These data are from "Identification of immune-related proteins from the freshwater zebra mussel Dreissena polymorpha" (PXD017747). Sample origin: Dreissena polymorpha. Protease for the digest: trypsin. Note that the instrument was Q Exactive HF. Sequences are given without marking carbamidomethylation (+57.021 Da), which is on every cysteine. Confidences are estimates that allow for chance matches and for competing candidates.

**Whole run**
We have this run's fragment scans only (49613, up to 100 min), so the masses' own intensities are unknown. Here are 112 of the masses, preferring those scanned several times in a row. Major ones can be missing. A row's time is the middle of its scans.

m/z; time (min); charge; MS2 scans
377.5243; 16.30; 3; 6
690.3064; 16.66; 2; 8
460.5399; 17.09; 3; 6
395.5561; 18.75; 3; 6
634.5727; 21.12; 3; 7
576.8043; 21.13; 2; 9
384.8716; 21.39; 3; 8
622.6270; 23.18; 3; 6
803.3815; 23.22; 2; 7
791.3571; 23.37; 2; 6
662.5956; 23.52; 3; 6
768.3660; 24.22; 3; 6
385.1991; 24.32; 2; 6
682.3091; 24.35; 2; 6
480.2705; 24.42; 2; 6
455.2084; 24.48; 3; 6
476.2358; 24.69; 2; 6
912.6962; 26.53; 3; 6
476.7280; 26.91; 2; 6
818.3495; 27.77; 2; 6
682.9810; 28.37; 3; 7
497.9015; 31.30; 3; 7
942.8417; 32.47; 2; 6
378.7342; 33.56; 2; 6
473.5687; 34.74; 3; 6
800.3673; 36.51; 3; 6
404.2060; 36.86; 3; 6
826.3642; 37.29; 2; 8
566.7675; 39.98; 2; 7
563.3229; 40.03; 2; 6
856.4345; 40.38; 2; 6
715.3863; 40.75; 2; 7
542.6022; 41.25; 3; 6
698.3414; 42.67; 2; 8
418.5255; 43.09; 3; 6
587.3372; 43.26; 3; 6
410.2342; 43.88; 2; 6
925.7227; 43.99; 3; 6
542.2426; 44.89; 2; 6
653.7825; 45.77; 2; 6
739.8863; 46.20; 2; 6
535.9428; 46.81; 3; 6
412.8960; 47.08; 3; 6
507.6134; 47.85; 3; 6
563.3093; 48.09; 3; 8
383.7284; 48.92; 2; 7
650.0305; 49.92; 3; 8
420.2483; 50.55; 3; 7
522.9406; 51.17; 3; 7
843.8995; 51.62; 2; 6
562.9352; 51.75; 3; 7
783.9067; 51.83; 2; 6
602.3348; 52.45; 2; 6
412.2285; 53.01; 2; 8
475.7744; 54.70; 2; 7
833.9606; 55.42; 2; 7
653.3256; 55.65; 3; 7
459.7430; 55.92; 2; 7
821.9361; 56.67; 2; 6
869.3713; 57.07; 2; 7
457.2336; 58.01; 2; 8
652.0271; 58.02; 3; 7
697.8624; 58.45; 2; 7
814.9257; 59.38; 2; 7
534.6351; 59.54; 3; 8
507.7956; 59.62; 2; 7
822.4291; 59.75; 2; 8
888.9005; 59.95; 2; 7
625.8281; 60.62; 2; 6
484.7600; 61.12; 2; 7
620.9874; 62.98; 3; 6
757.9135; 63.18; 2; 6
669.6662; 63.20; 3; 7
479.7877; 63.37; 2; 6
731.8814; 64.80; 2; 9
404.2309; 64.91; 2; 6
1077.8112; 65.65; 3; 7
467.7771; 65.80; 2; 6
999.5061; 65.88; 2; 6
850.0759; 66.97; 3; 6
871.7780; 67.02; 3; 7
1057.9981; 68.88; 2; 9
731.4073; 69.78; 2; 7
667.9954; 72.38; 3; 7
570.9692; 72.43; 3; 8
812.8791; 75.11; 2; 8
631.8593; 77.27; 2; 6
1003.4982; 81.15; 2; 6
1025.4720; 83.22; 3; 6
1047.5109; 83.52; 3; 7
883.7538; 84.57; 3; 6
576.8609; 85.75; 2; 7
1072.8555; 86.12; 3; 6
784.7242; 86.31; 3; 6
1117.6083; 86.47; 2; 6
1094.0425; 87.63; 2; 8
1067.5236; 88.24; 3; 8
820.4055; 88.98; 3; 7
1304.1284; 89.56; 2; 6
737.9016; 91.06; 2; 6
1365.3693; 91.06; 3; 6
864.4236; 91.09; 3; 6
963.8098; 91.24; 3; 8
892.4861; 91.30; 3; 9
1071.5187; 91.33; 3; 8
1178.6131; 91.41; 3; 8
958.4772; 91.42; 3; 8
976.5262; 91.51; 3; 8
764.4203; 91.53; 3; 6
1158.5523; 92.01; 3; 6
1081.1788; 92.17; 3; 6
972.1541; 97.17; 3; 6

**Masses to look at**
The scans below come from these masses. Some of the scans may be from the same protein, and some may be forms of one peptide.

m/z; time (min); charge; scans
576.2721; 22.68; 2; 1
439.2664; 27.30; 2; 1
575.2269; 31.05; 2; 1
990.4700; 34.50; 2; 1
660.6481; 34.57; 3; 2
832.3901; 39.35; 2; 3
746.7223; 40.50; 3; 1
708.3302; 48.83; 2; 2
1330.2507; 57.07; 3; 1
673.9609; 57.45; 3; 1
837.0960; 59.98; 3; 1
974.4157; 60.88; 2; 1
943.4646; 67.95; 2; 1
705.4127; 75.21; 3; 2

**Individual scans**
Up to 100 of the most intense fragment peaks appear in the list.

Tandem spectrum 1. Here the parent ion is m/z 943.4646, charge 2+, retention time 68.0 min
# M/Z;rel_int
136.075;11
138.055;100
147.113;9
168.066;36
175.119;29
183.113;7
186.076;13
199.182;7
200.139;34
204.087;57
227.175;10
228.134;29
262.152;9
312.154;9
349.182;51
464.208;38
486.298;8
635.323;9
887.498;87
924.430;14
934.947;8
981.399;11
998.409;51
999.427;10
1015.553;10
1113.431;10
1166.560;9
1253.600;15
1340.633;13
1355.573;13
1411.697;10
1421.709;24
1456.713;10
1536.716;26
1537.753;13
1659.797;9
ID: LIFRLEDQFSGDDSSR with an M+1 precursor (prob. 0.99)
From: NTR domain-containing protein (DPMN_153652, A0A9D4FQB4)
Peaks accounted for: 175.12 y1 | 199.18 a2 | 227.18 b2 | 262.15 y2 | 349.18 y3 | 464.21 y4 | 887.50 b7 | 981.40 y9-NH3 | 998.41 y9 | 1015.55 b8 | 1113.43 y10 | 1355.57 y12 | 1421.71 b12 | 1536.72 b13

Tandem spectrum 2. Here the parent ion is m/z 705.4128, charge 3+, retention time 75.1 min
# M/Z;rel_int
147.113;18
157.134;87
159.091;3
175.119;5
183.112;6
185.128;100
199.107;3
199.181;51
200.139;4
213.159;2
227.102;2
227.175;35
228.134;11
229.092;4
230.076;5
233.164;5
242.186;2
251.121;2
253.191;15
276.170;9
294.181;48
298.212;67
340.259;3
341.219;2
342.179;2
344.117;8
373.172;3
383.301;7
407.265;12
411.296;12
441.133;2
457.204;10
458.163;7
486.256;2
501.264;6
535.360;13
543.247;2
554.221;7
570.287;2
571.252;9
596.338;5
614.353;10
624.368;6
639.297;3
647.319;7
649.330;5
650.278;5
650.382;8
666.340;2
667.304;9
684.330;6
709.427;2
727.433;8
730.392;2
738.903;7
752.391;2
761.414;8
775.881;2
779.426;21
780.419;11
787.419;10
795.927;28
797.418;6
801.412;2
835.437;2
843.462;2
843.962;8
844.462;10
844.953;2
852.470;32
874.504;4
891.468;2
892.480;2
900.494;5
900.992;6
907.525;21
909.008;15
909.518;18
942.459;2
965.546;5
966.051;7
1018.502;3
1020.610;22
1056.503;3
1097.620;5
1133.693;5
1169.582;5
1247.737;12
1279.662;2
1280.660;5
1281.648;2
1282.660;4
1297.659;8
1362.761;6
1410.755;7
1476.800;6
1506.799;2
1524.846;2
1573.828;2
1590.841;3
ID: ALLLLNNDNILKEDKIFK (prob. 0.75)
Peaks accounted for: 147.11 y1 | 157.13 a2 | 185.13 b2 | 199.18 internal LL-CO | 200.14 internal LN-CO | 227.18 internal LL | 228.13 internal LN | 229.09 internal NN | 230.08 internal ND | 242.19 internal LK | 276.17 y2-H2O | 294.18 y2 | 298.21 b3 | 340.26 internal LLL | 341.22 internal LLN | 342.18 internal LNN | 344.12 internal NND | 373.17 internal KED | 383.30 a4 | 407.27 y3 | 411.30 b4 | 457.20 internal LNND | 458.16 internal NNDN | 486.26 internal LKED | 501.26 internal KEDK | 535.36 y4 | 624.37 y10^2+ | 650.38 y5 | 730.39 y12-NH3^2+ | 738.90 y12^2+ | 761.41 y6-H2O | 779.43 y6 | 787.42 y13-NH3^2+ | 795.93 y13^2+ | 843.46 y14-H2O^2+ | 843.96 y14-NH3^2+ | 844.46 y14-NH3^2+ isotope | 852.47 y14^2+ | 900.49 y15-NH3^2+ | 900.99 y15-NH3^2+ isotope | 907.53 y7 | 909.01 y15^2+ | 909.52 y15^2+ isotope | 965.55 y16^2+ | 966.05 y16^2+ isotope | 1020.61 y8 | 1133.69 y9 | 1247.74 y10 | 1362.76 y11 | 1476.80 y12 | 1573.83 y13-NH3 | 1590.84 y13

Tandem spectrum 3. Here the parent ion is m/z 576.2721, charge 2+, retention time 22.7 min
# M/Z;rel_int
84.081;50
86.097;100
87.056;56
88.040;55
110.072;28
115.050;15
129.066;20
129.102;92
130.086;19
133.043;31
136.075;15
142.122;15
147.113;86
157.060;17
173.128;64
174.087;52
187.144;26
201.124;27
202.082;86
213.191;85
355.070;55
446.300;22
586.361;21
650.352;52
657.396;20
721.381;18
ID: NSNDAGM(ox)SIVK (prob. 0.99)
From: NTR domain-containing protein (DPMN_153652, A0A9D4FQB4)
Peaks accounted for: 84.08 K-NH3 immonium | 86.10 L/I immonium | 87.06 a1 | 88.04 D immonium | 129.07 internal AG | 129.10 y1-H2O | 130.09 y1-NH3 | 147.11 y1 | 173.13 internal SI-CO | 174.09 a2 | 201.12 internal SI | 202.08 b2 | 446.30 y4 | 650.35 y6 | 657.40 y7-CH4SO | 721.38 y7

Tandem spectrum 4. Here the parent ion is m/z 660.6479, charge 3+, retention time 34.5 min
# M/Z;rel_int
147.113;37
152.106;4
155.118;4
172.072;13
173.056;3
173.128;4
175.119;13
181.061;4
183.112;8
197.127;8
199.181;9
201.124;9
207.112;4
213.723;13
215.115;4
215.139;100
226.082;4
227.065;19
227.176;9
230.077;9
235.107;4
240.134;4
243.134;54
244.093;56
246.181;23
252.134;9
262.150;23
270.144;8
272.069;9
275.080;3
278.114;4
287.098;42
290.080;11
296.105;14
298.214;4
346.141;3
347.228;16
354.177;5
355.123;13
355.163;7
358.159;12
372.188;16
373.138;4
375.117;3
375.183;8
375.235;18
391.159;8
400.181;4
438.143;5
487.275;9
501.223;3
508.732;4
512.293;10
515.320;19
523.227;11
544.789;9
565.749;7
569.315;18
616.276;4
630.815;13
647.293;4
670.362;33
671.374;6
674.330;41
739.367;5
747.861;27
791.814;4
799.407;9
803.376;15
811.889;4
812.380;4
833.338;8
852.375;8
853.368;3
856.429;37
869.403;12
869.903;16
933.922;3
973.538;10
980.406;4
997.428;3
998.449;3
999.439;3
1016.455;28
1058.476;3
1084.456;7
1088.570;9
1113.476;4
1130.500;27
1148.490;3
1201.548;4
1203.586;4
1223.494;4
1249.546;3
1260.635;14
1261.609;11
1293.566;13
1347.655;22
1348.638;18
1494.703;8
ID: LEDQFSGDDSSRQPATVK (prob. 0.99)
From: NTR domain-containing protein (DPMN_153652, A0A9D4FQB4)
Peaks accounted for: 147.11 y1 | 201.12 y4-NH3^2+ | 215.14 a2 | 243.13 b2 | 246.18 y2 | 252.13 internal PAT-H2O | 270.14 internal PAT | 347.23 y3 | 358.16 b3 | 375.12 internal SGDD | 391.16 internal DQF | 487.28 y9^2+ | 515.32 y5 | 544.79 y10^2+ | 630.82 y12^2+ | 674.33 y13^2+ | 747.86 y14^2+ | 803.38 y15-NH3^2+ | 811.89 y15^2+ | 869.40 y16^2+ | 869.90 y16^2+ isotope | 933.92 y17^2+ | 973.54 y9 | 1088.57 y10 | 1203.59 y11 | 1260.64 y12 | 1347.66 y13 | 1494.70 y14

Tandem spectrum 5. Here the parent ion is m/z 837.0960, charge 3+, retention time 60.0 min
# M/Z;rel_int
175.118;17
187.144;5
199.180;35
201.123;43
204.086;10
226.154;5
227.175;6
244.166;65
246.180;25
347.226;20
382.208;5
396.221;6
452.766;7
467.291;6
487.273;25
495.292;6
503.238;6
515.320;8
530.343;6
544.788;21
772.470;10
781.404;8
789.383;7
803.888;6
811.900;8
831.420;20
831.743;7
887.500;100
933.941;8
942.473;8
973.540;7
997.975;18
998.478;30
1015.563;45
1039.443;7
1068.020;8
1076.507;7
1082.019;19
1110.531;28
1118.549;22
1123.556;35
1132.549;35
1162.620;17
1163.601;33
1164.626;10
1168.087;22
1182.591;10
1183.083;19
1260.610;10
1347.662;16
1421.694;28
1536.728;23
Compared with scan 4, the neutral mass is about 529.34 Da heavier. Recurring here: scan 4's y3, y5, y9, y9^2+, y10^2+, y12, y13 and y15^2+. Moved by the same mass: scan 4's b2 to 772.47 (b6 here), b3 to 887.50 (b7 here).
ID: LIFRLEDQFSGDDSSRQPATVK (prob. 0.99)
From: NTR domain-containing protein (DPMN_153652, A0A9D4FQB4)
Peaks accounted for: 199.18 a2 | 201.12 y4-NH3^2+ | 227.18 b2 | 246.18 y2 | 347.23 y3 | 487.27 y9^2+ | 515.32 y5 | 530.34 b4 | 544.79 y10^2+ | 772.47 b6 | 811.90 y15^2+ | 831.42 p-NH3^3+ | 887.50 b7 | 933.94 b16^2+ | 973.54 y9 | 997.98 b17^2+ | 998.48 b17^2+ isotope | 1015.56 b8 | 1082.02 b19^2+ | 1123.56 b20-H2O^2+ | 1132.55 b20^2+ | 1162.62 b9 | 1260.61 y12 | 1347.66 y13 | 1421.69 b12 | 1536.73 b13

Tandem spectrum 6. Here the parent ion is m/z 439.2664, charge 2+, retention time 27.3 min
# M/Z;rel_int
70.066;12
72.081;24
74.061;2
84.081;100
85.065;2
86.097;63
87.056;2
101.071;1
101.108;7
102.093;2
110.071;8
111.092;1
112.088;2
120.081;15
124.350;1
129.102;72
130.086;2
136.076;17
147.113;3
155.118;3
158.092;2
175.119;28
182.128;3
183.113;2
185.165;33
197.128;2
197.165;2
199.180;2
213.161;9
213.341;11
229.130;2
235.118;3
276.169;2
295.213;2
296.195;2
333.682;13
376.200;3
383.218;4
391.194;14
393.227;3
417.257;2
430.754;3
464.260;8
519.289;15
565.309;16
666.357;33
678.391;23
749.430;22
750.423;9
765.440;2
ID: KALTAFAR (prob. 0.99)
From: CCT-beta (DPMN_052626, A0A9D4CLM0)
Peaks accounted for: 74.06 T immonium | 84.08 K-NH3 immonium | 86.10 L/I immonium | 101.11 a1 | 112.09 R-NH3 immonium | 120.08 F immonium | 158.09 y1-NH3 | 175.12 y1 | 182.13 b2-H2O | 183.11 b2-NH3 | 229.13 y2-NH3 | 295.21 b3-H2O | 296.20 b3-NH3 | 376.20 y3-NH3 | 393.23 y3 | 430.75 p-NH3^2+ | 464.26 y4 | 565.31 y5 | 678.39 y6 | 749.43 y7

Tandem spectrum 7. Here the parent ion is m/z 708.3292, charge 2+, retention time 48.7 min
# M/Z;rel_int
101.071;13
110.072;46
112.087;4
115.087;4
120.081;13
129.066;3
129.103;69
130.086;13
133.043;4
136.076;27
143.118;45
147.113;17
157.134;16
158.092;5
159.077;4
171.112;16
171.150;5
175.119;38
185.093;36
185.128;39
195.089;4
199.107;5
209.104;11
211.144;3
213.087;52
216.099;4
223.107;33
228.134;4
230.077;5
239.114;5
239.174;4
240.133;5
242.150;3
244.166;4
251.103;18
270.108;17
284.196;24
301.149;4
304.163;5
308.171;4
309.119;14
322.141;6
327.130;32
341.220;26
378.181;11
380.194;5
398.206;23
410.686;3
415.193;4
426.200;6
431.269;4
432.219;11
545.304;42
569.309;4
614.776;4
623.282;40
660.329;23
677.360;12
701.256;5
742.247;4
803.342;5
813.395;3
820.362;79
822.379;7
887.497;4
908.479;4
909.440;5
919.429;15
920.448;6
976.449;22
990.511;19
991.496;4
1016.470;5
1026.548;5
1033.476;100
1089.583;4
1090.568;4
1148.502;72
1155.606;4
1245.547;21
ID: GIPDGGVCDLQER (prob. 0.90)
From: VWFD domain-containing protein (DPMN_056666, A0A9D4HTT9)
Peaks accounted for: 101.07 Q immonium | 112.09 R-NH3 immonium | 133.04 C(cam) immonium | 143.12 a2 | 158.09 y1-NH3 | 171.11 b2 | 175.12 y1 | 185.09 internal PD-CO | 211.14 internal IP | 213.09 internal PD | 230.08 internal DGG | 242.15 internal LQ | 270.11 internal PDG | 304.16 y2 | 327.13 internal PDGG | 410.69 y6^2+ | 415.19 y3-NH3 | 426.20 internal PDGGV | 432.22 y3 | 545.30 y4 | 614.78 y11-NH3^2+ | 623.28 y11^2+ | 660.33 y5 | 803.34 y6-NH3 | 820.36 y6 | 919.43 y7 | 976.45 y8 | 1033.48 y9 | 1148.50 y10 | 1245.55 y11

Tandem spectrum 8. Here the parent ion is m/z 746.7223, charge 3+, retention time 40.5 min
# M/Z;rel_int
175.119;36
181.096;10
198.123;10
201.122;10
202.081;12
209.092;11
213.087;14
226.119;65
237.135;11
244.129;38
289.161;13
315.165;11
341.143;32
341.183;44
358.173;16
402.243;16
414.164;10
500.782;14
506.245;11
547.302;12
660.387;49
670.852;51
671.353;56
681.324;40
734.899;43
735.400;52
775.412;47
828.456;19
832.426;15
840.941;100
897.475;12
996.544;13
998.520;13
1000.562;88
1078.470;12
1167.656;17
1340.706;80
ID: DKNSLPDKPNEPKDIVLCR (prob. 0.99)
From: VWFD domain-containing protein (DPMN_056666, A0A9D4HTT9)
Peaks accounted for: 175.12 y1 | 201.12 internal SL | 202.08 internal NS | 213.09 internal PD | 226.12 b2-H2O | 244.13 b2 | 315.17 internal NSL | 341.14 b3-NH3 | 341.18 internal PDK | 358.17 b3 | 500.78 y8^2+ | 547.30 y4 | 660.39 y5 | 670.85 y11^2+ | 671.35 y11^2+ isotope | 681.32 internal PDKPNE | 734.90 y12^2+ | 735.40 y12^2+ isotope | 775.41 y6 | 832.43 y14-NH3^2+ | 840.94 y14^2+ | 897.48 y15^2+ | 1000.56 y8 | 1340.71 y11

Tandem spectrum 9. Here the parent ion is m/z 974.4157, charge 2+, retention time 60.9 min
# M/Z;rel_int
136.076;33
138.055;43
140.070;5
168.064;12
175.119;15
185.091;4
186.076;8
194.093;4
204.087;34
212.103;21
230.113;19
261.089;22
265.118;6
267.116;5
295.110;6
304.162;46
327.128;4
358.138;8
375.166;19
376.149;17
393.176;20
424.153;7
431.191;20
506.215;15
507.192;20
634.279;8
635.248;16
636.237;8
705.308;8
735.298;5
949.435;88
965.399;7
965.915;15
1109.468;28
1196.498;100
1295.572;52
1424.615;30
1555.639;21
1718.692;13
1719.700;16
ID: QTYMEVSCPFAQSDER (prob. 0.99)
From: VWFD domain-containing protein (DPMN_056666, A0A9D4HTT9)
Peaks accounted for: 136.08 Y immonium | 175.12 y1 | 212.10 b2-H2O | 230.11 b2 | 261.09 internal ME | 265.12 internal TY | 267.12 internal YM-CO | 295.11 internal YM | 304.16 y2 | 375.17 b3-H2O | 376.15 b3-NH3 | 393.18 b3 | 424.15 internal YME | 506.22 y4 | 507.19 b4-NH3 | 634.28 y5 | 635.25 b5-H2O | 636.24 b5-NH3 | 705.31 y6 | 735.30 b6-NH3 | 949.44 y8 | 965.40 p-H2O^2+ | 965.92 p-NH3^2+ | 1109.47 y9 | 1196.50 y10 | 1295.57 y11 | 1424.62 y12 | 1555.64 y13 | 1718.69 y14 | 1719.70 y14 isotope

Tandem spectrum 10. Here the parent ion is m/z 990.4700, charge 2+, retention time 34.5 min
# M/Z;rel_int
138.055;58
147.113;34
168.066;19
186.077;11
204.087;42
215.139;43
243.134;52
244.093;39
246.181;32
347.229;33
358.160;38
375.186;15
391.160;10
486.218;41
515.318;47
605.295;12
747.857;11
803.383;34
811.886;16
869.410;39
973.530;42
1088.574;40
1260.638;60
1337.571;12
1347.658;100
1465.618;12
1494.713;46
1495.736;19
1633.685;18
The same neutral mass as scan 4, at another charge and at about the same time. Recurring here: scan 4's y9, y10, y12, y13, y14, y14^2+, y15^2+ and y16^2+.
ID: LEDQFSGDDSSRQPATVK (prob. 0.99)
From: NTR domain-containing protein (DPMN_153652, A0A9D4FQB4)
Peaks accounted for: 147.11 y1 | 215.14 a2 | 243.13 b2 | 244.09 internal DQ | 246.18 y2 | 347.23 y3 | 358.16 b3 | 391.16 internal DQF | 486.22 b4 | 515.32 y5 | 747.86 y14^2+ | 803.38 y15-NH3^2+ | 811.89 y15^2+ | 869.41 y16^2+ | 973.53 y9 | 1088.57 y10 | 1260.64 y12 | 1337.57 b12 | 1347.66 y13 | 1465.62 b13 | 1494.71 y14 | 1633.69 b15

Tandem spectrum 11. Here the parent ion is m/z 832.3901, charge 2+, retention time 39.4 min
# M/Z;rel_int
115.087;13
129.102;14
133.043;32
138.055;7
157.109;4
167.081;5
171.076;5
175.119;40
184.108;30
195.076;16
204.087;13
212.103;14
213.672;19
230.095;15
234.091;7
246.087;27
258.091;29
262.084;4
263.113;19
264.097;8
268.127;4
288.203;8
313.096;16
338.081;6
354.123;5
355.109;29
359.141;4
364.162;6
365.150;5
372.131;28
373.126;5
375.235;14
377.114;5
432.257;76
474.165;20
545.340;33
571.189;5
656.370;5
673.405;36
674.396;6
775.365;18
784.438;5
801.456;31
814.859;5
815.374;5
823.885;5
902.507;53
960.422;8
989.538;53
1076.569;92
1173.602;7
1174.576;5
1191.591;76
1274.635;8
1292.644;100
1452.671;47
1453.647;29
ID: NPCTDSSTQQLGSIR (prob. 0.99)
From: VWFD domain-containing protein (DPMN_056666, A0A9D4HTT9)
Peaks accounted for: 133.04 C(cam) immonium | 157.11 y1-H2O | 175.12 y1 | 184.11 a2 | 195.08 b2-NH3 | 212.10 b2 | 230.10 internal PC-CO | 234.09 internal CT-CO | 258.09 internal PC | 262.08 internal CT | 288.20 y2 | 354.12 b3-H2O | 355.11 b3-NH3 | 359.14 internal PCT | 372.13 b3 | 375.24 y3 | 377.11 internal CTD | 432.26 y4 | 474.17 internal PCTD | 545.34 y5 | 656.37 y6-NH3 | 673.41 y6 | 775.37 y14^2+ | 784.44 y7-NH3 | 801.46 y7 | 902.51 y8 | 989.54 y9 | 1076.57 y10 | 1174.58 y11-NH3 | 1191.59 y11 | 1274.64 y12-H2O | 1292.64 y12 | 1452.67 y13

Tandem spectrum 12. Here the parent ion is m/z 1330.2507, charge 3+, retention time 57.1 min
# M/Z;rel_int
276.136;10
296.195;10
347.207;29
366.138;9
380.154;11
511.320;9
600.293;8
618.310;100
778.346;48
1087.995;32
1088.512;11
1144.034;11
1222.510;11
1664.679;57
ID: FAGVENSNECFCGNVQPVVSKPESECNAVCPGESTK with an M+1 precursor (prob. 0.55)
From: WSC domain-containing protein (DPMN_146492, A0A9D4FAE9), if the peptide is right
Peaks accounted for: 276.14 b3 | 296.20 internal PVV | 511.32 internal PVVSK | 600.29 y6-H2O | 618.31 y6 | 778.35 y7 | 1088.00 y20^2+ | 1222.51 y11 | 1664.68 y15

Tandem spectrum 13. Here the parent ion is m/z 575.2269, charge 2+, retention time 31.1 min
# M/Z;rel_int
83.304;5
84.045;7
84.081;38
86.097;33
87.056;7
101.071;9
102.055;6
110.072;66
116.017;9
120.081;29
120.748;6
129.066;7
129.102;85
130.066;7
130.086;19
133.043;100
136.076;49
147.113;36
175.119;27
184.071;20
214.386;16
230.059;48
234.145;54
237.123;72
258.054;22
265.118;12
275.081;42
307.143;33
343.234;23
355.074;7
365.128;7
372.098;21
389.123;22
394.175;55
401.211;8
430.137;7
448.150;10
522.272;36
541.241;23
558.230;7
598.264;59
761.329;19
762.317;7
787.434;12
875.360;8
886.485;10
ID: CNNYGFCSK (prob. 0.99)
From: Uncharacterized protein (DPMN_091793, A0A9D4L161)
Peaks accounted for: 84.08 K-NH3 immonium | 87.06 N immonium | 120.08 F immonium | 129.10 y1-H2O | 130.09 y1-NH3 | 133.04 a1 | 136.08 Y immonium | 147.11 y1 | 234.15 y2 | 258.05 b2-NH3 | 275.08 b2 | 365.13 internal GFC | 372.10 b3-NH3 | 389.12 b3 | 394.18 y3 | 541.24 y4 | 598.26 y5 | 761.33 y6

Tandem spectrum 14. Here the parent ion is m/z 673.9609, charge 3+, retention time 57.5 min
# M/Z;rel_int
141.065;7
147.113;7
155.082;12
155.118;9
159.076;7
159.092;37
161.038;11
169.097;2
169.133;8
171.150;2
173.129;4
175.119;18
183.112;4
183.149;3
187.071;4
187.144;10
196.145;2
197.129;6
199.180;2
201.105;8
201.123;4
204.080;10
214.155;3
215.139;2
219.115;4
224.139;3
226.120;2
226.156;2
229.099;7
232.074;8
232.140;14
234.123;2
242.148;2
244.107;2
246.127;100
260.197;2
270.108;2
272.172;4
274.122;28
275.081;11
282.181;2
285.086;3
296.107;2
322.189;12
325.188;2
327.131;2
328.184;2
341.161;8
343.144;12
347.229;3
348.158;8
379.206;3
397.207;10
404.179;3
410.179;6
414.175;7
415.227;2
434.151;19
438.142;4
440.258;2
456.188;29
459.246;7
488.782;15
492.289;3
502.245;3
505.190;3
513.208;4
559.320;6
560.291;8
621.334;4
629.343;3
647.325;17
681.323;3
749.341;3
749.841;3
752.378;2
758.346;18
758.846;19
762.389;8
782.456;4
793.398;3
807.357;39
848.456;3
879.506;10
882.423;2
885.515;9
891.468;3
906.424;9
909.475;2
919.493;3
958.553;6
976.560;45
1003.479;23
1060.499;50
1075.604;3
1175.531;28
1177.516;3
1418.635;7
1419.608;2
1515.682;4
ID: CICAPGWDGPVCSTHFR (prob. 0.99)
From: WSC domain-containing protein (DPMN_146492, A0A9D4FAE9)
Peaks accounted for: 155.08 internal PG | 159.09 W immonium | 169.10 internal AP | 169.13 internal PV-CO | 175.12 y1 | 197.13 internal PV | 204.08 internal CA-CO | 226.12 internal APG | 232.07 internal CA | 244.11 internal GW | 246.13 a2 | 270.11 internal DGP | 274.12 b2 | 322.19 y2 | 341.16 internal PGW | 404.18 y6^2+ | 434.15 b3 | 456.19 internal PGWD | 459.25 y3 | 502.25 y8^2+ | 505.19 b4 | 513.21 internal PGWDG | 560.29 y4 | 647.33 y5 | 749.34 y13-H2O^2+ | 749.84 y13-H2O^2+ isotope | 758.35 y13^2+ | 758.85 y13^2+ isotope | 807.36 y6 | 906.42 y7 | 1003.48 y8 | 1060.50 y9 | 1175.53 y10 | 1418.64 y12 | 1515.68 y13

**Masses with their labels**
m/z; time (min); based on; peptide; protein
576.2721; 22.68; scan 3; NSNDAGM(ox)SIVK; NTR domain-containing protein (A0A9D4FQB4)
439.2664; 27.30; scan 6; KALTAFAR; CCT-beta (A0A9D4CLM0)
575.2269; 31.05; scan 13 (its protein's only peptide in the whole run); CNNYGFCSK; Uncharacterized protein (A0A9D4L161) (rests on one peptide)
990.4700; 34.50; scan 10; LEDQFSGDDSSRQPATVK; NTR domain-containing protein (A0A9D4FQB4)
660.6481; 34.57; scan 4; LEDQFSGDDSSRQPATVK; NTR domain-containing protein (A0A9D4FQB4)
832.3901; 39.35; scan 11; NPCTDSSTQQLGSIR; VWFD domain-containing protein (A0A9D4HTT9)
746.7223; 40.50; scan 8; DKNSLPDKPNEPKDIVLCR; VWFD domain-containing protein (A0A9D4HTT9)
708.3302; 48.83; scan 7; GIPDGGVCDLQER; VWFD domain-containing protein (A0A9D4HTT9)
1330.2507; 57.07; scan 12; FAGVENSNECFCGNVQPVVSKPESECNAVCPGESTK with an M+1 precursor (uncertain); WSC domain-containing protein (A0A9D4FAE9), if the peptide is right
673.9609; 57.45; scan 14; CICAPGWDGPVCSTHFR; WSC domain-containing protein (A0A9D4FAE9)
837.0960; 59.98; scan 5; LIFRLEDQFSGDDSSRQPATVK; NTR domain-containing protein (A0A9D4FQB4)
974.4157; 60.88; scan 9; QTYMEVSCPFAQSDER; VWFD domain-containing protein (A0A9D4HTT9)
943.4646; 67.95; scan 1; LIFRLEDQFSGDDSSR with an M+1 precursor; NTR domain-containing protein (A0A9D4FQB4)
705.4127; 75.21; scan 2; ALLLLNNDNILKEDKIFK (uncertain); -

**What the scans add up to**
- Scans 1, 3, 4, 5 and 10: 4 peptides of NTR domain-containing protein (DPMN_153652, A0A9D4FQB4). These scans cover residues 504-514 and 564-585 of its 790 residues.
- Scans 7, 8, 9 and 11: 4 peptides of VWFD domain-containing protein (DPMN_056666, A0A9D4HTT9). These scans cover residues 19-33, 82-100, 831-843 and 889-904 of its 1013 residues.